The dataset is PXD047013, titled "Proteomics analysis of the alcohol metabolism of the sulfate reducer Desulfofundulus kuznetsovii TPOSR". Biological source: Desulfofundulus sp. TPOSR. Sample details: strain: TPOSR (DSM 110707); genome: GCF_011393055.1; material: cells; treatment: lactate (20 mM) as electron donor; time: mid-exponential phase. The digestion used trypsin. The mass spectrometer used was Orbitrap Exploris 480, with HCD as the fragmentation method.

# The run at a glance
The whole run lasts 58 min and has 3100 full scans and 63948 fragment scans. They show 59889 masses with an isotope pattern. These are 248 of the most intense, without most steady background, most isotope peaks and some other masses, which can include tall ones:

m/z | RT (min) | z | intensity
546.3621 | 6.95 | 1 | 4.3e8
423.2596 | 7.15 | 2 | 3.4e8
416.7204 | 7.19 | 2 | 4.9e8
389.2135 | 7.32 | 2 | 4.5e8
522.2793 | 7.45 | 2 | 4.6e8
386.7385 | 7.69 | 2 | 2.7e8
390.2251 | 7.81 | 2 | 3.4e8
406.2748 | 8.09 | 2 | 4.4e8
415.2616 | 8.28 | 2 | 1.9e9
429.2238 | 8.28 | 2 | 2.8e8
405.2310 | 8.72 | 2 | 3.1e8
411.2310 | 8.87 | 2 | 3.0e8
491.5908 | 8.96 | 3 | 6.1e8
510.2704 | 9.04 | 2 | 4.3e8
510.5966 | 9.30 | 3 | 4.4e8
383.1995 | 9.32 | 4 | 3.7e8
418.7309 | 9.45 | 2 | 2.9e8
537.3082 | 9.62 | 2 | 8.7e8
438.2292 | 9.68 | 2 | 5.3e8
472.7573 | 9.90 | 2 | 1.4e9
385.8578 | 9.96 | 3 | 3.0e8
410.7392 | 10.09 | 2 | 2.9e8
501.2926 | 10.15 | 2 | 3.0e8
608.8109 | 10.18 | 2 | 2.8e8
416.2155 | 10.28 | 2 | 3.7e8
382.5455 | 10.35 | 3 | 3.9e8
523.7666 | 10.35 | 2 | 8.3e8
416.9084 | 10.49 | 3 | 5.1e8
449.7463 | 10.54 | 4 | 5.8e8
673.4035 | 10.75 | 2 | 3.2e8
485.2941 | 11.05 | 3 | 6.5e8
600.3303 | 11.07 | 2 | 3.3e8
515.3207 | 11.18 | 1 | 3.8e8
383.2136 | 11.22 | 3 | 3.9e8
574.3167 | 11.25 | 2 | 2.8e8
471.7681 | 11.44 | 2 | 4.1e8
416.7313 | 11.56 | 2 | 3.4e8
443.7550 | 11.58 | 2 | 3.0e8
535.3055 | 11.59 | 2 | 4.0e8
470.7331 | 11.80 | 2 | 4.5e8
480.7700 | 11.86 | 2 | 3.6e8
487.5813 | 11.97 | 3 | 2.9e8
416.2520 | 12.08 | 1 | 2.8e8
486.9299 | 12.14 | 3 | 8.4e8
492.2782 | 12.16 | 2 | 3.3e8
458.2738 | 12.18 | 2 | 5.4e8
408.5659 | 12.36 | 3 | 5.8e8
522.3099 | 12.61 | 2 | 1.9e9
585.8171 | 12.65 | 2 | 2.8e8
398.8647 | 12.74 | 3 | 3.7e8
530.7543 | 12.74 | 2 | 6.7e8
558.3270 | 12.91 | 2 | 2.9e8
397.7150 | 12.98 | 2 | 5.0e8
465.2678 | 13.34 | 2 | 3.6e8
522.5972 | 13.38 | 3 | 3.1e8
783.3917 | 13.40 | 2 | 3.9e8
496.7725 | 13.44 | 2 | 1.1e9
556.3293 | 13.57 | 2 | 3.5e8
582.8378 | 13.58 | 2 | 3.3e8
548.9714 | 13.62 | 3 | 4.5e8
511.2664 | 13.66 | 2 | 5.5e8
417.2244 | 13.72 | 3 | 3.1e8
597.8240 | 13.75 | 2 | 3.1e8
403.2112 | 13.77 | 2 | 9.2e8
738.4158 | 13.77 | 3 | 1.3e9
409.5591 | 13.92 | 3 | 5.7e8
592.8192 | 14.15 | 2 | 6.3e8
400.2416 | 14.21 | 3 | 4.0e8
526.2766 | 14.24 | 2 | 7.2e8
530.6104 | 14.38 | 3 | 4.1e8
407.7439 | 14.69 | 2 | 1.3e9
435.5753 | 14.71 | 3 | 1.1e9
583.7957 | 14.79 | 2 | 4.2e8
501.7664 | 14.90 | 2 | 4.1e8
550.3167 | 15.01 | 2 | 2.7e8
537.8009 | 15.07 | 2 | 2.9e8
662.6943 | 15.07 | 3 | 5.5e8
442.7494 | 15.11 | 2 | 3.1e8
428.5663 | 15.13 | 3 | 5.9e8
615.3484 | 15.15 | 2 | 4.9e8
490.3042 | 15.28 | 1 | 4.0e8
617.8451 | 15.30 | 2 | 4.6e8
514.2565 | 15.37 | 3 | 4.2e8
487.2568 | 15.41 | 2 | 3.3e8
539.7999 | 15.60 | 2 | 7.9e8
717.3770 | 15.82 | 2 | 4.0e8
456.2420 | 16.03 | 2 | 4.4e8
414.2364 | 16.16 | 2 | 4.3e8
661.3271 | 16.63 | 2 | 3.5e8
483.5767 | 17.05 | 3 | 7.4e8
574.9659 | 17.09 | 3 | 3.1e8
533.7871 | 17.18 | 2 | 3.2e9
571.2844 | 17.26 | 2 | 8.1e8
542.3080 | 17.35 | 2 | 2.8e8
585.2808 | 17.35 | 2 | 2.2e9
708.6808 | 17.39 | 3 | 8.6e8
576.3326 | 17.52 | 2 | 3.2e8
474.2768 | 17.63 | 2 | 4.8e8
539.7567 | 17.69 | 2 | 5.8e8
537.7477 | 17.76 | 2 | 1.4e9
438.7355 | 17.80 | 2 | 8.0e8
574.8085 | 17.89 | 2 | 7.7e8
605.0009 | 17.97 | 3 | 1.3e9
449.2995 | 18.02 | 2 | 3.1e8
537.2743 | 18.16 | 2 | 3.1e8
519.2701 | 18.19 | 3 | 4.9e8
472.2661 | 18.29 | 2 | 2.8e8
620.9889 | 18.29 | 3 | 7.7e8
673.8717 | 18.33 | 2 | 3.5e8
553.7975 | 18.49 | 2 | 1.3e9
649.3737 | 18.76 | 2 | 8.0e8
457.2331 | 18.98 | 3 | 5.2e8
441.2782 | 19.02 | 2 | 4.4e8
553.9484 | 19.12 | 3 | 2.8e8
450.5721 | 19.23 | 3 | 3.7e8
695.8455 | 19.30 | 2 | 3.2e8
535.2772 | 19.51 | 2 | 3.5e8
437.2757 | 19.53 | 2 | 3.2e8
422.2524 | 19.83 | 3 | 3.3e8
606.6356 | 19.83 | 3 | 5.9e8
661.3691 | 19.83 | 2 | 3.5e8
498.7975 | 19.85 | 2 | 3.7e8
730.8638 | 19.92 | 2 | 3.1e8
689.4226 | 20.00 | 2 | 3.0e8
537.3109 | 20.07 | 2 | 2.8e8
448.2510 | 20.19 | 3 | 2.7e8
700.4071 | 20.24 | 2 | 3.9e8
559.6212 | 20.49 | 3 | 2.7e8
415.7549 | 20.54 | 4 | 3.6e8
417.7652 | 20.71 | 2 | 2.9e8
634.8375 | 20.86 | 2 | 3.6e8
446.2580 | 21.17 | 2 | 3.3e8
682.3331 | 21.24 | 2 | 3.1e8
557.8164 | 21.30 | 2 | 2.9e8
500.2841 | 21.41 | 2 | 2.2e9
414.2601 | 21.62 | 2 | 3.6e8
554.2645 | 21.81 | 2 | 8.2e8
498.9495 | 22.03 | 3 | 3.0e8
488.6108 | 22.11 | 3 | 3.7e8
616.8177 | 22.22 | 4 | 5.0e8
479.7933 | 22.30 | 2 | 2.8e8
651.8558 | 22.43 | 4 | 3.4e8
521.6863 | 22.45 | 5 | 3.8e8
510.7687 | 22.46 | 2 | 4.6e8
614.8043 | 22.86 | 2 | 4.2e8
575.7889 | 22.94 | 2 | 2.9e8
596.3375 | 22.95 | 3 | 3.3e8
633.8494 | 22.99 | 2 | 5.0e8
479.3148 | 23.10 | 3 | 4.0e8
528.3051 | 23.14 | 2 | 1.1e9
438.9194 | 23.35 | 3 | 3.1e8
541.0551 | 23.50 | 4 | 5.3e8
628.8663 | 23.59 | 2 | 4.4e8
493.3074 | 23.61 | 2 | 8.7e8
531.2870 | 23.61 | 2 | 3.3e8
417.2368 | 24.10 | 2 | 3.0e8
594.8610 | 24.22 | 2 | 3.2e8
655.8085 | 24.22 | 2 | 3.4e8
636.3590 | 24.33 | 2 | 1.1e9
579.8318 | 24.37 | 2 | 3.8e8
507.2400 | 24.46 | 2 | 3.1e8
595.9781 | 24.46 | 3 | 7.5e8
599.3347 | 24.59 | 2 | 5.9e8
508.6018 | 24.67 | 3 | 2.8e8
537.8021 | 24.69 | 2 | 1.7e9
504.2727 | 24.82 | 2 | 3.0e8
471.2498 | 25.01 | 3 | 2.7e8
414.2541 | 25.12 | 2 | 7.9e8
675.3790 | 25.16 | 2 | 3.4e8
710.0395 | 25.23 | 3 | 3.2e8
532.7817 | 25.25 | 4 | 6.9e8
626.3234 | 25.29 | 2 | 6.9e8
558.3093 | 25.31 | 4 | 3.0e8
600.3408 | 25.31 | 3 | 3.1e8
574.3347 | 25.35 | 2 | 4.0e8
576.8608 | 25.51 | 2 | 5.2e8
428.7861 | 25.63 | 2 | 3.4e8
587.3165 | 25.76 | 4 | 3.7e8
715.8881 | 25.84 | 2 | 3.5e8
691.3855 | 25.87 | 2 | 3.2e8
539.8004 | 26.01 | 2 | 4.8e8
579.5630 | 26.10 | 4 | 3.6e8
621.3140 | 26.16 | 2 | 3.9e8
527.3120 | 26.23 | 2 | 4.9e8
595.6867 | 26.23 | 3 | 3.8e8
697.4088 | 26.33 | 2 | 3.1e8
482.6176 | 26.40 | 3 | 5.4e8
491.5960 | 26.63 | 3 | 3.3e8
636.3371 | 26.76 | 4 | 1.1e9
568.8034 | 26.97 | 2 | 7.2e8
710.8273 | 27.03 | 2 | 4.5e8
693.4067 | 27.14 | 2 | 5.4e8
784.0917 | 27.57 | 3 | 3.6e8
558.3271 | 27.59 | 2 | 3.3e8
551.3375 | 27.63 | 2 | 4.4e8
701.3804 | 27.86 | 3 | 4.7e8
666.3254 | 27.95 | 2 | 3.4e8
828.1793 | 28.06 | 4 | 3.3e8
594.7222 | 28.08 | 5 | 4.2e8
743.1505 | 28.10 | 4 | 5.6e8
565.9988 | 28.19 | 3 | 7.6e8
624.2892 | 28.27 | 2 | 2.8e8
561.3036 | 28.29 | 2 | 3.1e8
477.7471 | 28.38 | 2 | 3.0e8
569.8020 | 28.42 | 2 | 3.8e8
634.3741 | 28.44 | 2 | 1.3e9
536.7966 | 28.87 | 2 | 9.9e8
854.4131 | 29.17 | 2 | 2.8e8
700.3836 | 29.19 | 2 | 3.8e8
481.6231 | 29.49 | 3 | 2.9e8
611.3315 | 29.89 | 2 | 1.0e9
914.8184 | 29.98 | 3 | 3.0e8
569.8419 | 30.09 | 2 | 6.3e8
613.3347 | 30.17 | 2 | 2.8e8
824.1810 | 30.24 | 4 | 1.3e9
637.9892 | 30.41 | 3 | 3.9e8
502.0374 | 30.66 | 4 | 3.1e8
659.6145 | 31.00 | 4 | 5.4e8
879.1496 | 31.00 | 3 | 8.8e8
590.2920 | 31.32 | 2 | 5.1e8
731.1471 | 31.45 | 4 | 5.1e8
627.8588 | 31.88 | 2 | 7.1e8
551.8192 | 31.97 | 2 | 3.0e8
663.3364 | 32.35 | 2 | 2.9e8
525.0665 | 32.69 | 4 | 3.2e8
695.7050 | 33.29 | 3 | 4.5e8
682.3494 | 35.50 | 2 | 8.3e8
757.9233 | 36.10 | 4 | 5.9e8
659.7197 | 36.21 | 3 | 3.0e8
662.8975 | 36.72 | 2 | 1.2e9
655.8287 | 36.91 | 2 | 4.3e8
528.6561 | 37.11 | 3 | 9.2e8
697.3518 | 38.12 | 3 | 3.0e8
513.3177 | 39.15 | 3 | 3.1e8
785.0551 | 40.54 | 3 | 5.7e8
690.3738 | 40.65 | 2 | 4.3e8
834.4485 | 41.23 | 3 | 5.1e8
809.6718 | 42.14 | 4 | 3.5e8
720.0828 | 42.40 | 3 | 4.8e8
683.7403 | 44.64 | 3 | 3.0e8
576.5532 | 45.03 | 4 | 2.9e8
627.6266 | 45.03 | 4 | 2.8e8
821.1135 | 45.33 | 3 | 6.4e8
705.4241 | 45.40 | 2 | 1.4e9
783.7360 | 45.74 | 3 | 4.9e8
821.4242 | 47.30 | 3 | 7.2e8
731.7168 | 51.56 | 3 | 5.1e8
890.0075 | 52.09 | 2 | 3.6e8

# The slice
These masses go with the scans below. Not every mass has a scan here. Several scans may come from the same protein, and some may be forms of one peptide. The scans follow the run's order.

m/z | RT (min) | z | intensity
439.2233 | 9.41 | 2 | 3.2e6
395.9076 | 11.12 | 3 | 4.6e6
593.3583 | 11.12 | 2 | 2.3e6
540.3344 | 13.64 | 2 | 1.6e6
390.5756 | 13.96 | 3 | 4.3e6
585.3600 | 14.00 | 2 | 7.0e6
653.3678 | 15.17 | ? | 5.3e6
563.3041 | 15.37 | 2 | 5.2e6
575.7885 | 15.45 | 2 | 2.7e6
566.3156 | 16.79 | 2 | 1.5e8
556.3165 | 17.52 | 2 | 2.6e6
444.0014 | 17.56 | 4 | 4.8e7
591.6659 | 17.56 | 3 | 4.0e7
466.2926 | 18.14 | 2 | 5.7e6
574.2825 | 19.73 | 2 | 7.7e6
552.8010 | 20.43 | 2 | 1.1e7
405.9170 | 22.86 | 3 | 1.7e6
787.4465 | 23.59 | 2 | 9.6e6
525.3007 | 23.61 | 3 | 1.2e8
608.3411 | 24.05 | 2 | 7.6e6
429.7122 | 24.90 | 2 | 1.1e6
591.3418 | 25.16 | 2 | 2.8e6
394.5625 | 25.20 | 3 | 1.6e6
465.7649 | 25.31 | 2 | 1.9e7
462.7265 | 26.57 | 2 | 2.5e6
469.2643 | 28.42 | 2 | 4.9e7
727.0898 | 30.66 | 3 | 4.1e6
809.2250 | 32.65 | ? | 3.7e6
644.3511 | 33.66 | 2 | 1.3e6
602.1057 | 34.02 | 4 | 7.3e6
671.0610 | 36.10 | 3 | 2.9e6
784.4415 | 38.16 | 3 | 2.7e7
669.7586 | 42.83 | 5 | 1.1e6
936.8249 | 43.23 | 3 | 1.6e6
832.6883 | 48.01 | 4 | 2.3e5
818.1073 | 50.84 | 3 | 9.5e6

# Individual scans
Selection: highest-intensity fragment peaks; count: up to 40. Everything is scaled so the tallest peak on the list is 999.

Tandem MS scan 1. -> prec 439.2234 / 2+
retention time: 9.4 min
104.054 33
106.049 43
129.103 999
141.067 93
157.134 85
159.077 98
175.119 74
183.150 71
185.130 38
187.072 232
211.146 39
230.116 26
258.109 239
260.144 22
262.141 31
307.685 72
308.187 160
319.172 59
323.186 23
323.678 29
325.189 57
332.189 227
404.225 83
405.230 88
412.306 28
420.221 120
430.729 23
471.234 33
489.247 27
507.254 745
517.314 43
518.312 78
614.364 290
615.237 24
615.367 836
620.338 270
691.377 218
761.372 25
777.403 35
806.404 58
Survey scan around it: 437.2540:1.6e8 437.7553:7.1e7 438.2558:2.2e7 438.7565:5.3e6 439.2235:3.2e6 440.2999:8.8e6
Match: ADALSTGSR (almost certain)
Fragment assignments:
a_2: 159.08
y_1: 175.12
b_2: 187.07
a_3: 230.12
b_3: 258.11
y_3: 319.17
y_4: 420.22
y_5-H2O: 489.25
y_5: 507.25
y_6: 620.34
y_7: 691.38
y_8: 806.40

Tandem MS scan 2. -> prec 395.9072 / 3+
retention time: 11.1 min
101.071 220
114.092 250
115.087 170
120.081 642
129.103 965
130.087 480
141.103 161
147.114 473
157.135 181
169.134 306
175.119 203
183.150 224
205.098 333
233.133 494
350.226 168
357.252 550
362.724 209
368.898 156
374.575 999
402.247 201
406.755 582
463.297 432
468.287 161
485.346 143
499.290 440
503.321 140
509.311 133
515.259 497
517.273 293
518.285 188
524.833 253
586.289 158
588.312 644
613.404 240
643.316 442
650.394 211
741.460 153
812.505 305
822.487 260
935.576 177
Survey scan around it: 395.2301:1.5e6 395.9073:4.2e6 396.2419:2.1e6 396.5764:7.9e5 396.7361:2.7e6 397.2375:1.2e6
Match: M(+15.99)IIAQQKPIK (almost certain)
Fragment assignments:
imm(Q): 101.07
y_1-H2O: 129.10
y_1-NH3: 130.09
y_1: 147.11
a_2: 233.13
y_3: 357.25
y_6-NH3^2: 362.72
parent-CH4SO^3: 374.58
y_7^2: 406.76
y_8^2: 463.30
y_4: 485.35
b_5-CH4SO: 509.31
y_5: 613.40
y_6: 741.46
y_7: 812.51
Likely also present: KAAEVVADQVR [z=3] - y_1 175.12, y_3 402.25, b_5 499.29, y_4 517.27, y_5 588.31

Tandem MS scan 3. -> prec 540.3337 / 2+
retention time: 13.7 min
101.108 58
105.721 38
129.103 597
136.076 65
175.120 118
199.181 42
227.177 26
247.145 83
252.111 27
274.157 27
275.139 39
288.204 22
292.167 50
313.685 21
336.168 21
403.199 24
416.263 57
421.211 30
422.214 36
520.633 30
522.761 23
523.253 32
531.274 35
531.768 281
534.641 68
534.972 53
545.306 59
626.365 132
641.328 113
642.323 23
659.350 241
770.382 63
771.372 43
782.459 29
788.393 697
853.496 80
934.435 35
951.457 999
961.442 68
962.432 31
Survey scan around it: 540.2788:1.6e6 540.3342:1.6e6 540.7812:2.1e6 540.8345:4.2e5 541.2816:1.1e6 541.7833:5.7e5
Match: LLAGVPPEKR (highly likely)
Fragment assignments:
imm(K): 101.11
y_1: 175.12
a_2: 199.18
b_2: 227.18
y_5^2: 313.69
y_5: 626.37
y_7: 782.46
y_8: 853.50

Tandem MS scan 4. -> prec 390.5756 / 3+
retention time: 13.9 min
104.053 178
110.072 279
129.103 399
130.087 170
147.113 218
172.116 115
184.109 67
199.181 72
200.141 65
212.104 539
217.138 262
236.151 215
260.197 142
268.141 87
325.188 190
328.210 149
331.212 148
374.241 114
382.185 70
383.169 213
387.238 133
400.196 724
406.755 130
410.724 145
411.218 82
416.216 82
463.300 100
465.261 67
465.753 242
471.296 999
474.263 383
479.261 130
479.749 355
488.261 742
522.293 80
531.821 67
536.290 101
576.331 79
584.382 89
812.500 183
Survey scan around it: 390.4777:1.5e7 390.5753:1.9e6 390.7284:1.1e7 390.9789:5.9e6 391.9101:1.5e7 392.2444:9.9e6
Relative to scan 2, this peptide measures about 15.99 Da lighter. Shared peaks include that scan's y_1, y_7, y_7^2 and y_8^2.
Match: MIIAQQKPIK (highly likely)
Fragment assignments:
imm(M): 104.05
y_1-H2O: 129.10
y_1-NH3: 130.09
y_1: 147.11
a_2: 217.14
y_2: 260.20
y_7^2: 406.76
y_8^2: 463.30
y_7: 812.50
Likely also present: QRDPNKVHIPNIK [z=4] - y_3 374.24, b_3 400.20, y_4 471.30, y_5 584.38

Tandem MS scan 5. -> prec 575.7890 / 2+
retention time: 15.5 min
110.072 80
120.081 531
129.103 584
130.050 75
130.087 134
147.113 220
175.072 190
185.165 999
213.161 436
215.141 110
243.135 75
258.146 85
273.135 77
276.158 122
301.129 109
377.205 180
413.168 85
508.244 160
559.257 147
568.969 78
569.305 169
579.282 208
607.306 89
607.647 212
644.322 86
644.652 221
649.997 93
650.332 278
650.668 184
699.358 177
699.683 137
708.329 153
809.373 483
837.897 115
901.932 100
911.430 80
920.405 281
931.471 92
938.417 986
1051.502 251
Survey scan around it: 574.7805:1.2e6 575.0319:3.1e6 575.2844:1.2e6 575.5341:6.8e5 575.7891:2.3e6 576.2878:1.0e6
Match: VLETEAMTEK (almost certain)
Fragment assignments:
y_1-H2O: 129.10
y_1-NH3: 130.09
y_1: 147.11
a_2: 185.17
b_2: 213.16
internal LE-CO: 215.14
internal LE: 243.14
y_2-H2O: 258.15
y_2: 276.16
y_3: 377.21
y_4: 508.24
y_5: 579.28
y_6: 708.33
y_7: 809.37
y_8-H2O: 920.41
y_8: 938.42
y_9: 1051.50

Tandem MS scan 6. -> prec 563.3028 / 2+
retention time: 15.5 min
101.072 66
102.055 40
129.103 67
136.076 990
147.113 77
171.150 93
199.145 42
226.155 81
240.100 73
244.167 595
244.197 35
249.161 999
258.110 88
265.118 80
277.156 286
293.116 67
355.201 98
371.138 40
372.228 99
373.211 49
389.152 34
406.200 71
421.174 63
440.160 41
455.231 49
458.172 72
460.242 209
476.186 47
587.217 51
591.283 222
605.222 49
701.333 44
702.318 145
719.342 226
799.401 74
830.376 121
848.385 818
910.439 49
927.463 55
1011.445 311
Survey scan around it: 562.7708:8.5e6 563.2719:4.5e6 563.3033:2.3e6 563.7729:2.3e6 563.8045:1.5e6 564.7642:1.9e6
Match: VVQYYTPQK (more likely than not); alternatively VVQYYTQPK (less likely)
These differ by one swap of neighbours.
Fragment assignments, assuming the first:
imm(Q): 101.07
y_1-H2O: 129.10
imm(Y): 136.08
y_1: 147.11
a_2: 171.15
b_2: 199.15
y_3-NH3: 355.20
y_3: 372.23
y_7-H2O^2: 455.23
y_6: 799.40
y_7-NH3: 910.44
y_7: 927.46
Likely also present: LYEQMSEPK [z=2] - y_2 244.17, b_2 277.16, y_3 373.21, b_3 406.20, y_4 460.24, y_5 591.28, y_6 719.34, y_7 848.39, y_8 1011.45

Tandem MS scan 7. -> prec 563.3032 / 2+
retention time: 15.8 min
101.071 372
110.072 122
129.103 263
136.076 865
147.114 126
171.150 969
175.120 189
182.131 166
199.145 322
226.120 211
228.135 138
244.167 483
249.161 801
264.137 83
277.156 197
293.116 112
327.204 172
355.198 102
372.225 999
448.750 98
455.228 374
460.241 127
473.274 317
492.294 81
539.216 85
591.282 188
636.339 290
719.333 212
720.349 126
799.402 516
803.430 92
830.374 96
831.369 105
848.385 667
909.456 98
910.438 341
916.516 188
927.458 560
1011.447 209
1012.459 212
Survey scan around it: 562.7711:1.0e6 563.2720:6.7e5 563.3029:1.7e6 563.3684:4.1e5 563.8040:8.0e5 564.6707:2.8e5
Match: VVQYYTPQK (almost certain)
Fragment assignments:
imm(Q): 101.07
y_1-H2O: 129.10
imm(Y): 136.08
y_1: 147.11
a_2: 171.15
b_2: 199.15
internal PQ: 226.12
y_4-H2O^2: 228.14
b_3: 327.20
y_3-NH3: 355.20
y_3: 372.23
y_7-H2O^2: 455.23
y_4: 473.27
y_5: 636.34
y_6: 799.40
y_7-H2O: 909.46
y_7-NH3: 910.44
y_7: 927.46
Likely also present: LYEQMSEPK [z=2] - y_2 244.17, b_2 277.16, y_4 460.24, y_5 591.28, y_7 848.39, y_8 1011.45

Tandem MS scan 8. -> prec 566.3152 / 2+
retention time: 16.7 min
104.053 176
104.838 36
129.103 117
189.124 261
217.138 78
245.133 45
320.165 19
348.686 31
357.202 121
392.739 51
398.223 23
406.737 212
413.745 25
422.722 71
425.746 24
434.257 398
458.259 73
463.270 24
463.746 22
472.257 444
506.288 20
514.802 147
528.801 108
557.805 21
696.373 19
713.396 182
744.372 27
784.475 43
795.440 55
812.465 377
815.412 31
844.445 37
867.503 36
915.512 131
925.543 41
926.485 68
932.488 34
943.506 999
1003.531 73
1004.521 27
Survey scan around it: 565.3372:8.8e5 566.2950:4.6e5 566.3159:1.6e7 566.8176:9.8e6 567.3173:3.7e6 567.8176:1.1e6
Match: KAIREDVMIG (almost certain)
Fragment assignments:
imm(M): 104.05
y_2: 189.12
internal MI-CO: 217.14
internal MI: 245.13
y_3: 320.17
b_6-NH3^2: 348.69
b_6^2: 357.20
b_7-NH3^2: 398.22
b_7^2: 406.74
b_8-NH3^2: 463.75
b_8^2: 472.26
b_9^2: 528.80
parent-NH3^2: 557.81
b_6-NH3: 696.37
b_6: 713.40
a_7: 784.48
b_7-NH3: 795.44
b_7: 812.47
a_8: 915.51
b_8-NH3: 926.49
y_8: 932.49
b_8: 943.51
y_9: 1003.53

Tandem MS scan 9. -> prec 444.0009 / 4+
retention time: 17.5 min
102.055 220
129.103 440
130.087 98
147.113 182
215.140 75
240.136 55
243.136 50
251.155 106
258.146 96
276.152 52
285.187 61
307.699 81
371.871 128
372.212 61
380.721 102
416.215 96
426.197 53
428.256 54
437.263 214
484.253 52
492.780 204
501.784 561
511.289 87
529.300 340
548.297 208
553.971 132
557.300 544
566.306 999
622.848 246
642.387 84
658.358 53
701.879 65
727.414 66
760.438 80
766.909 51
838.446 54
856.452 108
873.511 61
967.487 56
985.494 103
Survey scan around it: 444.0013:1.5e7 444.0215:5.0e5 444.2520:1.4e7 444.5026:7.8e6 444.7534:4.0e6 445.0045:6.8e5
Match: IKESALEEIAREKEK (almost certain)
Fragment assignments:
imm(E): 102.06
y_1-H2O: 129.10
y_1-NH3: 130.09
y_1: 147.11
internal LE-CO: 215.14
internal LE: 243.14
y_2-H2O: 258.15
y_6-NH3^2: 372.21
y_6^2: 380.72
internal KESA: 416.22
y_7-H2O^2: 428.26
y_7^2: 437.26
y_8-H2O^2: 492.78
y_8^2: 501.78
b_5-H2O: 511.29
b_5: 529.30
y_14^3: 553.97
y_9-H2O^2: 557.30
y_9^2: 566.31
y_10^2: 622.85
b_6: 642.39
y_12^2: 701.88
y_6: 760.44
y_7: 873.51

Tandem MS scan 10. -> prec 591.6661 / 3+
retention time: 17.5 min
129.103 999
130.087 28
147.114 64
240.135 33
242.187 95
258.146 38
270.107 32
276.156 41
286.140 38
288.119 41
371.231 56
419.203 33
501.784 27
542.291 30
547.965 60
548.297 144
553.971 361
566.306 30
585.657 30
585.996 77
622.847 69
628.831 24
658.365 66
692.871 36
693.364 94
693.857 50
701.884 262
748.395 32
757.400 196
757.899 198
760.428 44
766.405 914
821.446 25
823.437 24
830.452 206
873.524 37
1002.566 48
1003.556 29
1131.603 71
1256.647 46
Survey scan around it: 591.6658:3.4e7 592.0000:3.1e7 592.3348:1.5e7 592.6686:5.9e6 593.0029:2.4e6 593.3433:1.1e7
Same neutral mass as scan 9, in a different charge state and at about the same time. Recurring here: that scan's y_1, y_6, y_7, y_8^2, y_9^2, y_10^2, y_12^2 and y_14^3.
Match: IKESALEEIAREKEK (almost certain)
Fragment assignments:
y_1-H2O: 129.10
y_1-NH3: 130.09
y_1: 147.11
b_2: 242.19
y_2-H2O: 258.15
internal ESA-H2O: 270.11
y_2: 276.16
internal ESA: 288.12
b_3: 371.23
y_8^2: 501.78
y_14^3: 553.97
y_9^2: 566.31
parent-H2O^3: 585.66
parent-NH3^3: 586.00
y_10^2: 622.85
y_11^2: 658.37
y_12-H2O^2: 692.87
y_12-NH3^2: 693.36
y_12^2: 701.88
y_13-H2O^2: 757.40
y_13-NH3^2: 757.90
y_6: 760.43
y_13^2: 766.41
y_14-H2O^2: 821.45
y_14^2: 830.45
y_7: 873.52
y_8: 1002.57
y_9: 1131.60

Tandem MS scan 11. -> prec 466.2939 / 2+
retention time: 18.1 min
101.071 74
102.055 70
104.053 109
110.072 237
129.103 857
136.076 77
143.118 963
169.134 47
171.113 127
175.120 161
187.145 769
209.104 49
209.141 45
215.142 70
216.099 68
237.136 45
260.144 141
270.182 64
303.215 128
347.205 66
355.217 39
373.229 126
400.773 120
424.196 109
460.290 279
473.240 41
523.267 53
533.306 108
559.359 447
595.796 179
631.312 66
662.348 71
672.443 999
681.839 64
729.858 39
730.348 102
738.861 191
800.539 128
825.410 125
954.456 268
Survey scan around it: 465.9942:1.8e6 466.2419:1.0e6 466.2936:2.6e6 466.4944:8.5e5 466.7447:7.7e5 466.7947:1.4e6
Match: MKLVLATR (almost certain)
Fragment assignments:
imm(M): 104.05
y_1: 175.12
b_2: 260.14
y_3: 347.21
b_3-H2O: 355.22
b_3: 373.23
y_7^2: 400.77
y_4: 460.29
y_5: 559.36
y_6: 672.44
y_7: 800.54
Likely also present: GITINTAHVEYETEKR [z=4] - b_2 171.11, y_2 303.22, y_4 533.31, y_5 662.35, y_6 825.41, y_7 954.46

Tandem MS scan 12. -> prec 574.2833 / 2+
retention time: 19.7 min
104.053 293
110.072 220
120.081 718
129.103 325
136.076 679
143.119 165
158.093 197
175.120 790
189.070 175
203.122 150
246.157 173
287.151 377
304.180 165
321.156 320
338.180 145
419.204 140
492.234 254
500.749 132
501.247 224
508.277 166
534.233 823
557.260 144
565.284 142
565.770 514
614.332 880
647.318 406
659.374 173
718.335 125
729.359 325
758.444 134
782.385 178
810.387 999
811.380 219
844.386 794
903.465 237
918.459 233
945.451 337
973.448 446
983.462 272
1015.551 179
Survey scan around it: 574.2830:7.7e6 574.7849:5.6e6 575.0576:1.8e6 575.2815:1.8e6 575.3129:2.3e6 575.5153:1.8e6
Match: FRDDLYYR (almost certain)
Fragment assignments:
imm(F): 120.08
imm(Y): 136.08
y_1-NH3: 158.09
y_1: 175.12
b_2-NH3: 287.15
b_2: 304.18
y_2-NH3: 321.16
y_2: 338.18
b_3: 419.20
y_7-NH3^2: 492.23
y_7^2: 500.75
y_3: 501.25
b_4: 534.23
parent-H2O^2: 565.28
parent-NH3^2: 565.77
y_4: 614.33
b_5: 647.32
y_5: 729.36
a_6: 782.39
b_6: 810.39
y_6: 844.39
a_7: 945.45
b_7: 973.45
y_7-NH3: 983.46

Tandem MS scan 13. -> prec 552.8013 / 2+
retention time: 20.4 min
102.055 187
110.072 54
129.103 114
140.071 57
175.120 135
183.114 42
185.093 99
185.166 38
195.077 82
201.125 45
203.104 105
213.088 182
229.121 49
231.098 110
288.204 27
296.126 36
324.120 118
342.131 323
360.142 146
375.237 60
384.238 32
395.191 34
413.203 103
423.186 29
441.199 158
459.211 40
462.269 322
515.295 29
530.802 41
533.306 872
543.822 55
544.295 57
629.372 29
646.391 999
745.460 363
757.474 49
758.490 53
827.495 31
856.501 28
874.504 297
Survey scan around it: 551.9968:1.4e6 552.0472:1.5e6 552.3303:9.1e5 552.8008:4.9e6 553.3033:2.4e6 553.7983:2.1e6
Match: ETEVLASSLR (almost certain)
Fragment assignments:
a_1: 102.06
y_1: 175.12
internal SL-H2O: 183.11
internal SL: 201.13
a_2: 203.10
b_2-H2O: 213.09
internal EV: 229.12
b_2: 231.10
y_2: 288.20
b_3-H2O: 342.13
b_3: 360.14
y_3: 375.24
b_4-H2O: 441.20
b_4: 459.21
y_4: 462.27
y_5-H2O: 515.30
y_5: 533.31
y_6: 646.39
y_7: 745.46
y_8: 874.50

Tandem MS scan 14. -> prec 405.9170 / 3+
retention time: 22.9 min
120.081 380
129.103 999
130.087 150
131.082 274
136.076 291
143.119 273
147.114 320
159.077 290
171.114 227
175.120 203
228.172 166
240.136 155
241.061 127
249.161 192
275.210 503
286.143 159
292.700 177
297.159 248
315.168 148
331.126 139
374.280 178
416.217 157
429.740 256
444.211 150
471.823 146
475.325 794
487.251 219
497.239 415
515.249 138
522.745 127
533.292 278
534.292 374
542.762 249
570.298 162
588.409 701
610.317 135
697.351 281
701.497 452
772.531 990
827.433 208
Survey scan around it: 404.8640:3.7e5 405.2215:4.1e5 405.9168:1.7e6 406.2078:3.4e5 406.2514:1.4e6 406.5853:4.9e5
Match: TGDGIALLTVKK (almost certain)
Fragment assignments:
y_1-H2O: 129.10
y_1-NH3: 130.09
a_2: 131.08
internal GI-CO: 143.12
y_1: 147.11
b_2: 159.08
internal GI: 171.11
internal VK: 228.17
y_2: 275.21
internal DGI: 286.14
b_4: 331.13
y_3: 374.28
a_5: 416.22
b_5: 444.21
y_9^2: 471.82
y_4: 475.33
a_6: 487.25
b_6-H2O: 497.24
b_6: 515.25
y_5: 588.41
b_7-H2O: 610.32
y_6: 701.50
y_7: 772.53

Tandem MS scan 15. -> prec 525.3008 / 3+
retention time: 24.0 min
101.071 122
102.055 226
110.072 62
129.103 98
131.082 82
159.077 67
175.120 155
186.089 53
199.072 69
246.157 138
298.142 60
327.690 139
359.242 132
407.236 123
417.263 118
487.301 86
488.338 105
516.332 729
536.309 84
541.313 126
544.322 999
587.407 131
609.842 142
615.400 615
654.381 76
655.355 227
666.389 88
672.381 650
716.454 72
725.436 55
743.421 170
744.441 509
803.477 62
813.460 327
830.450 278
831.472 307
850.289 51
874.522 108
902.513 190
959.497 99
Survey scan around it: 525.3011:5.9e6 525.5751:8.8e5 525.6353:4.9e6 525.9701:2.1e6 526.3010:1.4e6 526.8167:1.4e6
Match: IEHILHSISAQAVR (highly likely)
Fragment assignments:
imm(Q): 101.07
imm(E): 102.06
imm(H): 110.07
y_1: 175.12
y_8-H2O^2: 407.24
y_10^2: 541.31
y_5: 544.32
y_12^2: 666.39
b_6: 743.42
y_7: 744.44
y_8-H2O: 813.46
b_7: 830.45
y_8: 831.47

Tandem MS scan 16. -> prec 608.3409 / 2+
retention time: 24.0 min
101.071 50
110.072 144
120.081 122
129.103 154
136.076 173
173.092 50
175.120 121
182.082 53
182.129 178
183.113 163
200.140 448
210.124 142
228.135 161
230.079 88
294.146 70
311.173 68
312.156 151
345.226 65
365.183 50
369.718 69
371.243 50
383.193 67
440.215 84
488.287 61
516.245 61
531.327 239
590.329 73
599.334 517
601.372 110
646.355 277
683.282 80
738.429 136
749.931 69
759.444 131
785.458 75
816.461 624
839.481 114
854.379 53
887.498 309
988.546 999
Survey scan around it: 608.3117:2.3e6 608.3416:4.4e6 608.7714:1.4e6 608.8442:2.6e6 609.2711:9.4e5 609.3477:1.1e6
Match: QVTAGLDSVGIR (almost certain)
Fragment assignments:
a_1: 101.07
internal TA: 173.09
y_1: 175.12
a_2: 200.14
b_2-H2O: 210.12
b_2: 228.14
b_3-H2O: 311.17
b_3-NH3: 312.16
y_3: 345.23
b_4-NH3: 383.19
b_5-NH3: 440.22
y_5: 531.33
parent-H2O^2: 599.33
y_6: 646.36
y_7: 759.44
y_8: 816.46
y_9: 887.50
y_10: 988.55

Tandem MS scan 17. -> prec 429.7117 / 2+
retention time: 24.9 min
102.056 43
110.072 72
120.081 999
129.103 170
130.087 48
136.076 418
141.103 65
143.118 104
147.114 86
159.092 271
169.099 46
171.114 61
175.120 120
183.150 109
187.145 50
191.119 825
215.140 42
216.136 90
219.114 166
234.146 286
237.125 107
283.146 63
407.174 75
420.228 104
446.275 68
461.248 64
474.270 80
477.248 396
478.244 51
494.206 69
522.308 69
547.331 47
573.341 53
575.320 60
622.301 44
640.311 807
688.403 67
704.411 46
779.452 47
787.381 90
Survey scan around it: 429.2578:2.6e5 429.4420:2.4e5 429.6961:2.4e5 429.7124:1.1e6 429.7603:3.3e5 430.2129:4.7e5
Match: AFYGWSK (almost certain)
Fragment assignments:
imm(F): 120.08
y_1-H2O: 129.10
y_1-NH3: 130.09
imm(Y): 136.08
y_1: 147.11
imm(W): 159.09
a_2: 191.12
y_2-H2O: 216.14
b_2: 219.11
y_2: 234.15
internal YGW: 407.17
y_3: 420.23
y_4: 477.25
internal YGWS: 494.21
y_5-H2O: 622.30
y_5: 640.31
y_6: 787.38

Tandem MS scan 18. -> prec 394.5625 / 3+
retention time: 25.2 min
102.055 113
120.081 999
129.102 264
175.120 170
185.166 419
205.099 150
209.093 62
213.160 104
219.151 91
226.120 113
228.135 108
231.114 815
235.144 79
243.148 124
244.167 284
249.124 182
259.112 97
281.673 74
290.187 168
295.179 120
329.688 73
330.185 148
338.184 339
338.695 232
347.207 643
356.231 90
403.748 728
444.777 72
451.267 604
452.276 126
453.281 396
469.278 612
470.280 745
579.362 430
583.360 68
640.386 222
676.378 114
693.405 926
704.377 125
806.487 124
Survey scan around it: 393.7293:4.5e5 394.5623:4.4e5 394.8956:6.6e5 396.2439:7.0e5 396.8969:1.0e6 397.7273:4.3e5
Match: EFVINKLYR (almost certain)
Fragment assignments:
a_1: 102.06
imm(F): 120.08
y_1: 175.12
internal VI-CO: 185.17
internal VI: 213.16
internal IN: 228.14
a_2: 249.12
b_2-H2O: 259.11
y_4-NH3^2: 281.67
y_4^2: 290.19
y_2: 338.18
y_5-NH3^2: 338.70
y_5^2: 347.21
internal INK: 356.23
y_6^2: 403.75
y_7-NH3^2: 444.78
y_3: 451.27
y_7^2: 453.28
y_4: 579.36
y_5-NH3: 676.38
y_5: 693.41
y_6: 806.49

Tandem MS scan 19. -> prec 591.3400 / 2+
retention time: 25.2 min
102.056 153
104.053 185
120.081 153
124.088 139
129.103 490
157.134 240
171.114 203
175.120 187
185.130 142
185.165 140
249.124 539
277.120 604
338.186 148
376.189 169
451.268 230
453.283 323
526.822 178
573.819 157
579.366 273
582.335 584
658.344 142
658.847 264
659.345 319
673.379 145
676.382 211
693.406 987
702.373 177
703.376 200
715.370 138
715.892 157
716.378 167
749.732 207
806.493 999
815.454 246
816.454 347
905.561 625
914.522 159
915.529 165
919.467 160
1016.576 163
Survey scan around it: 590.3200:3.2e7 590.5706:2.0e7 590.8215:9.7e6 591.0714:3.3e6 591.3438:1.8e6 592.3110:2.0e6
The same neutral mass as scan 18, at another charge and at about the same time. The peaks in common include scan 18's y_1, y_2, y_3, y_4, y_5, y_6 and y_7^2.
Match: EFVINKLYR (almost certain)
Fragment assignments:
a_1: 102.06
imm(F): 120.08
y_1: 175.12
a_2: 249.12
b_2: 277.12
y_2: 338.19
b_3: 376.19
y_3: 451.27
y_7^2: 453.28
y_8^2: 526.82
y_4: 579.37
parent-H2O^2: 582.34
y_5-NH3: 676.38
y_5: 693.41
y_6: 806.49
y_7: 905.56
Likely also present: IGTGEKELTLGNETVLFRHDK [z=4] - b_2 171.11, y_5 702.37, b_7 715.37, y_6 815.45, y_7 914.52

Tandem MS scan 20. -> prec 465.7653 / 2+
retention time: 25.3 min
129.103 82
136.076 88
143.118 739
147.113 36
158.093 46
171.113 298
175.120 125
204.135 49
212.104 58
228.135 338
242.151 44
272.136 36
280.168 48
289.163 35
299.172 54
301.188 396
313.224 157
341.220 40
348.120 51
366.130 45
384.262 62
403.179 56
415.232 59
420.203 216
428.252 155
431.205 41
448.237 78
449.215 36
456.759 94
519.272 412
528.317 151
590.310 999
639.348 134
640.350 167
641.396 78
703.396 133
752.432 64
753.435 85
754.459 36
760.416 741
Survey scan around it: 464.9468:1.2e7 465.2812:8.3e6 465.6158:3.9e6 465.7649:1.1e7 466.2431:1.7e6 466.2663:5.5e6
Match: GLGLAVMNR (almost certain)
Fragment assignments:
a_2: 143.12
y_1-NH3: 158.09
b_2: 171.11
y_1: 175.12
b_3: 228.14
internal GLA: 242.15
y_2-NH3: 272.14
y_2: 289.16
a_4: 313.22
b_4: 341.22
y_3-NH3: 403.18
y_3: 420.20
parent-H2O^2: 456.76
y_4: 519.27
y_5: 590.31
y_6: 703.40
y_7: 760.42

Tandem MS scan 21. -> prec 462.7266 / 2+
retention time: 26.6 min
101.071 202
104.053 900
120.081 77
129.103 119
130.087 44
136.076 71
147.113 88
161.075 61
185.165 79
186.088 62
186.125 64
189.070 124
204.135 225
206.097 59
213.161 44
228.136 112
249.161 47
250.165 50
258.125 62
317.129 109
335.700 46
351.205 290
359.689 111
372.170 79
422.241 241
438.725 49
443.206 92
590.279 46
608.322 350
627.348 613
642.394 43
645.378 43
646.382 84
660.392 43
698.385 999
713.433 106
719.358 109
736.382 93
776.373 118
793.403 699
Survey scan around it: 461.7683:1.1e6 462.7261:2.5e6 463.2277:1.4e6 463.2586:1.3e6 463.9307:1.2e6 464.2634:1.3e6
Match: MGQWAFGK (almost certain)
Fragment assignments:
imm(Q): 101.07
imm(M): 104.05
imm(F): 120.08
y_1-H2O: 129.10
y_1-NH3: 130.09
y_1: 147.11
a_2: 161.08
internal GQ: 186.09
y_2-H2O: 186.13
b_2: 189.07
y_2: 204.14
internal WA: 258.13
b_3: 317.13
y_3: 351.21
internal GQW: 372.17
y_4: 422.24
internal GQWA: 443.21
y_5: 608.32
y_6-NH3: 719.36
y_6: 736.38
y_7-NH3: 776.37
y_7: 793.40

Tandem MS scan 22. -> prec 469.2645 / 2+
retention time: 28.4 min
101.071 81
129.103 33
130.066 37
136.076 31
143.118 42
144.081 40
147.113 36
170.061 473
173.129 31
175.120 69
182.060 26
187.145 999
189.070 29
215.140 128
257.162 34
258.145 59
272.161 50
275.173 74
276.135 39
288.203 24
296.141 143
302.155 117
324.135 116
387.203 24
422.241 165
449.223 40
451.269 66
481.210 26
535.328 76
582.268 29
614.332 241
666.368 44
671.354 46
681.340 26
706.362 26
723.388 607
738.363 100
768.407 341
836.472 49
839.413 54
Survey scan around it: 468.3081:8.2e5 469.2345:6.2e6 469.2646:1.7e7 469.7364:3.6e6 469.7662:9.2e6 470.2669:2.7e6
Match: TLGMIFQK (almost certain)
Fragment assignments:
imm(Q): 101.07
y_1-H2O: 129.10
y_1: 147.11
a_2: 187.15
internal GM: 189.07
b_2: 215.14
y_2-H2O: 257.16
y_2-NH3: 258.15
b_3: 272.16
y_2: 275.17
internal FQ: 276.14
internal LGM: 302.16
y_3: 422.24
internal GMIF: 449.22
y_4: 535.33
y_5: 666.37
y_6-NH3: 706.36
y_6: 723.39
y_7: 836.47

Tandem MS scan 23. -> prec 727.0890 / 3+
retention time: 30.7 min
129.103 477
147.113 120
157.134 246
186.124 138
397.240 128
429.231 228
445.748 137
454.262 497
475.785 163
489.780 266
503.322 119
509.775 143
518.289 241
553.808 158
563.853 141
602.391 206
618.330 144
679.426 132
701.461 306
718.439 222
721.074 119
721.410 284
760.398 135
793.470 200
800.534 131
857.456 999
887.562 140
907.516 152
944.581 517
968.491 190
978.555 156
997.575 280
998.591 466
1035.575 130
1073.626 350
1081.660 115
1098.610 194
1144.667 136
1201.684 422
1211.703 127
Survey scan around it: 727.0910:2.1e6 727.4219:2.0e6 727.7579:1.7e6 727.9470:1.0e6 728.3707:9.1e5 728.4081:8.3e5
Match: ALGKLDKLLEIQPPKDWSK (about even)
Fragment assignments:
y_1-H2O: 129.10
y_1: 147.11
a_2: 157.13
y_7^2: 429.23
parent-H2O^3: 721.07
parent-NH3^3: 721.41
y_6: 760.40
y_7: 857.46
y_8-NH3: 968.49
b_10: 1081.66
y_9: 1098.61

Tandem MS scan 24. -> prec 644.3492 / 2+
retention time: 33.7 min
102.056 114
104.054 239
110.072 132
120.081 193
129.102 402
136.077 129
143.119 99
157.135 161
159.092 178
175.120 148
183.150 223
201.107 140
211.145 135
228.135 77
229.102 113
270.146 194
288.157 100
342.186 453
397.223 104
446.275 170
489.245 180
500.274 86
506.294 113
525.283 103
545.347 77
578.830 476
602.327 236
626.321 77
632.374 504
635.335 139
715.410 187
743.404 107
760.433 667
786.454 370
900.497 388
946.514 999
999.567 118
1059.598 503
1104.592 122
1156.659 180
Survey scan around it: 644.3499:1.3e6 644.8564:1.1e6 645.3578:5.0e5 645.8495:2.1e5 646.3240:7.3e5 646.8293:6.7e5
Match: MPLWQSVGITR (almost certain)
Fragment assignments:
imm(M): 104.05
imm(W): 159.09
y_1: 175.12
internal PL-CO: 183.15
a_2: 201.11
internal PL: 211.15
b_2: 229.10
b_3: 342.19
internal PLW: 397.22
y_4: 446.28
internal PLWQ: 525.28
y_5: 545.35
y_10^2: 578.83
y_6: 632.37
y_7-NH3: 743.40
y_7: 760.43
y_8: 946.51
y_9: 1059.60
y_10: 1156.66
Likely also present: SSLVNAILGEQR [z=2] - b_3 288.16, y_4 489.25, y_5 602.33, y_6 715.41, y_7 786.45, y_8 900.50, y_9 999.57

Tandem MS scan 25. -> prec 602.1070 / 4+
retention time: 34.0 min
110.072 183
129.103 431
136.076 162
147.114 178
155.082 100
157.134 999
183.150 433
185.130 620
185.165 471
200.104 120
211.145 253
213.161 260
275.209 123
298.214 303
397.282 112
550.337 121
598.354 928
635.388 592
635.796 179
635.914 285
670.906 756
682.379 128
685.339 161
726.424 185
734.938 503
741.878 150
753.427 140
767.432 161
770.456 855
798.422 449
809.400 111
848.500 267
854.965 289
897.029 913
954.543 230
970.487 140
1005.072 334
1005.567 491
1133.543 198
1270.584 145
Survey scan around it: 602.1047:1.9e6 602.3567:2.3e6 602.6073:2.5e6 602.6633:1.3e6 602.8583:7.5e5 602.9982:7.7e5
Match: AIIVTDPGVAQAGIADRVAQALKK (almost certain)
Fragment assignments:
y_1-H2O: 129.10
y_1: 147.11
internal PG: 155.08
a_2: 157.13
b_2: 185.13
internal IV-CO: 185.17
internal AQ: 200.10
internal IV: 213.16
y_2: 275.21
b_3: 298.21
b_4: 397.28
y_10^2: 550.34
y_18^3: 598.35
y_12^2: 635.39
y_13^2: 670.91
y_14-NH3^2: 726.42
y_14^2: 734.94
b_8: 767.43
y_15^2: 770.46
y_17^2: 848.50
y_18^2: 897.03
y_19^2: 954.54
y_20^2: 1005.07
y_20^2 isotope: 1005.57

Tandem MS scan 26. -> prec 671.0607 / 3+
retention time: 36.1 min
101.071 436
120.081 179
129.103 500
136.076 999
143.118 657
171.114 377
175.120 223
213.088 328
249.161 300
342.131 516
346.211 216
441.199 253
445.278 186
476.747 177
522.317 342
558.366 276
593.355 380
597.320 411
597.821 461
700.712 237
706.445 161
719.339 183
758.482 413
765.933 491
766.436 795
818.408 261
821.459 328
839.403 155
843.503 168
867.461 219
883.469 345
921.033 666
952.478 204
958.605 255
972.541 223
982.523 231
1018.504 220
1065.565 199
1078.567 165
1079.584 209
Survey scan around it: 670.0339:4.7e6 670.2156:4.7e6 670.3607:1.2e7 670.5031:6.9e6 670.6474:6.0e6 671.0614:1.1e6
Match: AVAELRDQVASLSILVAQK (highly likely)
Fragment assignments:
imm(Q): 101.07
y_1-H2O: 129.10
a_2: 143.12
b_2: 171.11
y_3: 346.21
y_4: 445.28
y_5: 558.37
y_7: 758.48
b_8: 883.47
y_17^2: 921.03
y_9: 958.61

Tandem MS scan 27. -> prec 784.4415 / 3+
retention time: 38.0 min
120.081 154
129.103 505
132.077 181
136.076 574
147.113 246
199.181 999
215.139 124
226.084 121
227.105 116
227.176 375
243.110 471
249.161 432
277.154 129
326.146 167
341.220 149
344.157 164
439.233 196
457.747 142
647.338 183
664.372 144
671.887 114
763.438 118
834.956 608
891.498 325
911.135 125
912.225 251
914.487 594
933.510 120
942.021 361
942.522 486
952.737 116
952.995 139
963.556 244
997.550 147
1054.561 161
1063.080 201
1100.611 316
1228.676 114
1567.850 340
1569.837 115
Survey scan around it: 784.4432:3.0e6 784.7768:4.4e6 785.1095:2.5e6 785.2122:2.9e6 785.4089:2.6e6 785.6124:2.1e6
Match: IINQTITPEIQHSLVQEFIK (almost certain)
Fragment assignments:
imm(F): 120.08
y_1-H2O: 129.10
y_1: 147.11
a_2: 199.18
internal TI: 215.14
internal PE: 227.11
b_2: 227.18
internal NQ: 243.11
internal NQT-H2O: 326.15
b_3: 341.22
internal NQT: 344.16
y_5-NH3: 647.34
y_5: 664.37
y_6: 763.44
y_14^2: 834.96
y_15^2: 891.50
y_16-NH3^2: 933.51
y_16^2: 942.02
y_16^2 isotope: 942.52
y_8: 963.56
y_18-NH3^2: 1054.56
y_18^2: 1063.08
y_9: 1100.61
y_10: 1228.68
y_13: 1567.85

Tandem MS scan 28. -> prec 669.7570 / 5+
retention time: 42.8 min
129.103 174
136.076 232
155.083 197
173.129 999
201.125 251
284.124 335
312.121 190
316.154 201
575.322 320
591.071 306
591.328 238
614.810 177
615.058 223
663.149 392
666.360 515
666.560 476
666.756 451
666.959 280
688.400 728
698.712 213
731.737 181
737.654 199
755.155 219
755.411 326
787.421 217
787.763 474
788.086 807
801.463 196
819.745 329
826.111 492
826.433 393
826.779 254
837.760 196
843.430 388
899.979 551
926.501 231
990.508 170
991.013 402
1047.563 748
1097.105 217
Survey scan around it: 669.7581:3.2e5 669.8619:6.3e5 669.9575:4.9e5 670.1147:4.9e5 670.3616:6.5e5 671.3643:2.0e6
Match: QAEALRQQYLAEMQKAREEAQAIIQQATK (about even)
Fragment assignments:
y_1-H2O: 129.10
imm(Y): 136.08
b_3-NH3: 312.12
y_5: 575.32
parent-NH3^5: 666.36
parent-NH3^5 isotope: 666.56
parent-NH3^5 2nd isotope: 666.76
parent-NH3^5 3rd isotope: 666.96
y_6: 688.40

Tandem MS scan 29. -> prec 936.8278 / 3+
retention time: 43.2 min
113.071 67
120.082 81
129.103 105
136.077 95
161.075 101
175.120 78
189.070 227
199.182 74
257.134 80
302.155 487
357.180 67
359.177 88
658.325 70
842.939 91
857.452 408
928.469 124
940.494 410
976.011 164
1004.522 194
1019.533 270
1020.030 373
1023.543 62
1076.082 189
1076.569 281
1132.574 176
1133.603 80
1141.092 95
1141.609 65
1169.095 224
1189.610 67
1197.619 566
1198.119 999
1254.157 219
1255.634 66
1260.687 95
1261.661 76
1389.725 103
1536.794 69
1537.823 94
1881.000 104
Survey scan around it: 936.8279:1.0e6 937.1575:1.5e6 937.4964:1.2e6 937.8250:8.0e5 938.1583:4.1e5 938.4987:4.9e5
Match: GMILGGELSAPVFFEKQFPSQAIGER (highly likely)
Fragment assignments:
imm(F): 120.08
a_2: 161.08
y_1: 175.12
b_2: 189.07
b_3: 302.16
internal LGGE: 357.18
b_7: 658.33
y_8: 857.45
y_16^2: 940.49
y_17^2: 976.01
y_9: 1004.52
y_18^2: 1019.53
y_18^2 isotope: 1020.03
y_19^2: 1076.08
y_10: 1132.57
y_21^2: 1169.10
y_22^2: 1197.62
y_22^2 isotope: 1198.12
y_23^2: 1254.16
y_11: 1260.69
y_12: 1389.73
y_13: 1536.79

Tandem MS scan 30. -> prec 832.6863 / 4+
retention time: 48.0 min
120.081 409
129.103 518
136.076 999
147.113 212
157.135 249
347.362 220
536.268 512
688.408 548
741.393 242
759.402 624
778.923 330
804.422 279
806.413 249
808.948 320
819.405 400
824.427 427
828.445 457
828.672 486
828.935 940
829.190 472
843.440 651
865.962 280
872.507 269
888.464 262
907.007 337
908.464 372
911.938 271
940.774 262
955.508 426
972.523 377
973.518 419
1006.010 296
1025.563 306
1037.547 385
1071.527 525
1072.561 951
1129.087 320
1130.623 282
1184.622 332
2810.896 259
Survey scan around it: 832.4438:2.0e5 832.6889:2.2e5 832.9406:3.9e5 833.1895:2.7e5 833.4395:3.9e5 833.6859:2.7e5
Match: (-17.03)-QAEALRQQYLAEMQKAREEAQAIIQQATK (highly likely)
Fragment assignments:
y_1-H2O: 129.10
imm(Y): 136.08
y_1: 147.11
b_9^2: 536.27
y_6: 688.41
y_14^2: 778.92
b_21^3: 819.41
y_8: 872.51
y_16^2: 907.01
b_8: 908.46
y_17^2: 972.52
b_9: 1071.53
y_19^2: 1072.56
y_20^2: 1129.09
b_10: 1184.62

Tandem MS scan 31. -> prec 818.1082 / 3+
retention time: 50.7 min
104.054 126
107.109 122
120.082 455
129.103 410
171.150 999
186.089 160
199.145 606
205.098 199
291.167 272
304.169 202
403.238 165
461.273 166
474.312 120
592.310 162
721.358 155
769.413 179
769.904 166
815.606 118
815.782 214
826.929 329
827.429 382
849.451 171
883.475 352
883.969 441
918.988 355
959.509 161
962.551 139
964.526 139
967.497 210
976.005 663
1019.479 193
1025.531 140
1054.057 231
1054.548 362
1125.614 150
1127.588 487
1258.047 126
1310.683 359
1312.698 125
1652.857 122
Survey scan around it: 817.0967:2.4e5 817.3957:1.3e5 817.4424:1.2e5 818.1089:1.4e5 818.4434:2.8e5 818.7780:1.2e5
Match: unassigned

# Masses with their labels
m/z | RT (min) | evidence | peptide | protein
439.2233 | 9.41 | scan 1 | ADALSTGSR | Ornithine carbamoyltransferase (A0A1M6J1M7)
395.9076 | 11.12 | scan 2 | M(+15.99)IIAQQKPIK | Methylene-tetrahydrofolate reductase C terminal (A0A1M6DLW0)
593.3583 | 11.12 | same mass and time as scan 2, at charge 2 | M(+15.99)IIAQQKPIK | Methylene-tetrahydrofolate reductase C terminal (A0A1M6DLW0)
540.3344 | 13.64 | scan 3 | LLAGVPPEKR | dITP/XTP pyrophosphatase (A0A1M6IZW6)
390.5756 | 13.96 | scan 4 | MIIAQQKPIK | Methylene-tetrahydrofolate reductase C terminal (A0A1M6DLW0)
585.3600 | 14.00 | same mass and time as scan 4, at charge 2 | MIIAQQKPIK | Methylene-tetrahydrofolate reductase C terminal (A0A1M6DLW0)
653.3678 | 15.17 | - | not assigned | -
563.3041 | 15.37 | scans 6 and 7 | VVQYYTPQK | Iron-containing alcohol dehydrogenase (A0A6N7IR89)
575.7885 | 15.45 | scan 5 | VLETEAMTEK | Transcriptional regulator containing PAS, AAA-type ATPase, and DNA-binding Fis domains (A0A1M6AD35)
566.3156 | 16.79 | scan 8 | KAIREDVMIG | Methylene-tetrahydrofolate reductase C terminal (A0A1M6DLW0)
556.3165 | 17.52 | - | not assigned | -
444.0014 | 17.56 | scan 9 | IKESALEEIAREKEK | atpF
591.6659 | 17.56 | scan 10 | IKESALEEIAREKEK | atpF
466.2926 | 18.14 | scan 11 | MKLVLATR | dITP/XTP pyrophosphatase (A0A1M6IZW6)
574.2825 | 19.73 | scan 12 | FRDDLYYR | Transcriptional regulator containing PAS, AAA-type ATPase, and DNA-binding Fis domains (A0A1M6AD35)
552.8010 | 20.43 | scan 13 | ETEVLASSLR | Methylene-tetrahydrofolate reductase C terminal (A0A1M6DLW0)
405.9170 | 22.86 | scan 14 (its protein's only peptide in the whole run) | TGDGIALLTVKK | ImmA/IrrE family metallo-endopeptidase (A0A6N7IT08) (rests on one peptide)
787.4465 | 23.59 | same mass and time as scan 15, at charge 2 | IEHILHSISAQAVR | a variant or close relative of IS200/IS605 family element transposase accessory protein TnpB (A0A6N7IQU0)
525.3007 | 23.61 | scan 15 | IEHILHSISAQAVR | a variant or close relative of IS200/IS605 family element transposase accessory protein TnpB (A0A6N7IQU0)
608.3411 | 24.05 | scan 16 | QVTAGLDSVGIR | Threonylcarbamoyl-AMP synthase (A0A1M6HML0)
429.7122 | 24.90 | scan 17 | AFYGWSK | Iron-containing alcohol dehydrogenase (A0A6N7IR89)
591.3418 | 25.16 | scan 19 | EFVINKLYR | (2R)-sulfolactate sulfo-lyase subunit beta (A0A1M6CVZ7)
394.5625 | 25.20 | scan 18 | EFVINKLYR | (2R)-sulfolactate sulfo-lyase subunit beta (A0A1M6CVZ7)
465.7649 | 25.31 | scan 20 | GLGLAVMNR | Threonylcarbamoyl-AMP synthase (A0A1M6HML0)
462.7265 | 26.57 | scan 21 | MGQWAFGK | IS200/IS605 family element transposase accessory protein TnpB (A0A6N7IQU0)
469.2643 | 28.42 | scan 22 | TLGMIFQK | Ornithine carbamoyltransferase (A0A1M6J1M7)
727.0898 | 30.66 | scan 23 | ALGKLDKLLEIQPPKDWSK (uncertain) | Methylene-tetrahydrofolate reductase C terminal (A0A1M6DLW0), if the peptide is right
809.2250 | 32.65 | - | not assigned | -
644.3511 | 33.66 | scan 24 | MPLWQSVGITR | Carbon-nitrogen hydrolase (A0A1M6AGE3)
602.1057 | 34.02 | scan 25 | AIIVTDPGVAQAGIADRVAQALKK | Iron-containing alcohol dehydrogenase (A0A6N7IR89)
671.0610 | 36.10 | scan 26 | AVAELRDQVASLSILVAQK | atpF
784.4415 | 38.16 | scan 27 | IINQTITPEIQHSLVQEFIK | atpF
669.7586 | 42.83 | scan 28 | QAEALRQQYLAEMQKAREEAQAIIQQATK (uncertain) | atpF, if the peptide is right
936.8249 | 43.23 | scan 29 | GMILGGELSAPVFFEKQFPSQAIGER | Carbon-nitrogen hydrolase (A0A1M6AGE3)
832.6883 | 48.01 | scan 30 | (-17.03)-QAEALRQQYLAEMQKAREEAQAIIQQATK | atpF
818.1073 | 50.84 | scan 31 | not assigned | -

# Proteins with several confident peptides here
- Scans 1 and 22: 2 peptides of Ornithine carbamoyltransferase (SAMN02745219_02488, A0A1M6J1M7, Desulfofundulus thermosubterraneus). These scans cover residues 48-55 and 202-210 of its 311 residues.
- Scans 2, 4, 8 and 13: 3 peptides of Methylene-tetrahydrofolate reductase C terminal (SAMN02745219_00965, A0A1M6DLW0, Desulfofundulus thermosubterraneus). These scans cover residues 1-10, 41-50 and 214-223 of its 223 residues. Scan 23 may belong here too.
- Scans 3 and 11: 2 peptides of dITP/XTP pyrophosphatase (SAMN02745219_02466, A0A1M6IZW6, Desulfofundulus thermosubterraneus). These scans cover residues 1-8 and 105-114 of its 202 residues.
- Scans 5 and 12: 2 peptides of Transcriptional regulator containing PAS, AAA-type ATPase, and DNA-binding Fis domains (SAMN02745219_00106, A0A1M6AD35, Desulfofundulus thermosubterraneus). These scans cover residues 141-150 and 435-442 of its 606 residues.
- Scans 7, 17 and 25: 3 peptides of Iron-containing alcohol dehydrogenase (GFC01_10190, A0A6N7IR89, Desulfofundulus thermobenzoicus). These scans cover residues 7-15, 39-62 and 369-375 of its 400 residues. Scan 6 may belong here too.
- Scans 9, 10, 26, 27 and 30: 4 peptides of ATP synthase subunit b (atpF, A0A1M6HP03, Desulfofundulus thermosubterraneus). These scans cover residues 56-84 and 104-157 of its 164 residues. Scan 28 may belong here too.
- Scans 15 and 21: 2 peptides of IS200/IS605 family element transposase accessory protein TnpB (GFC01_06375, A0A6N7IQU0, Desulfofundulus thermobenzoicus) or of its close relatives.
- Scans 16 and 20: 2 peptides of Threonylcarbamoyl-AMP synthase (SAMN02745219_02050, A0A1M6HML0, Desulfofundulus thermosubterraneus). These scans cover residues 147-158 and 365-373 of its 385 residues.
- Scans 24 and 29: 2 peptides of Carbon-nitrogen hydrolase (SAMN02745219_00130, A0A1M6AGE3, Desulfofundulus thermosubterraneus). These scans cover residues 111-136 and 191-201 of its 285 residues.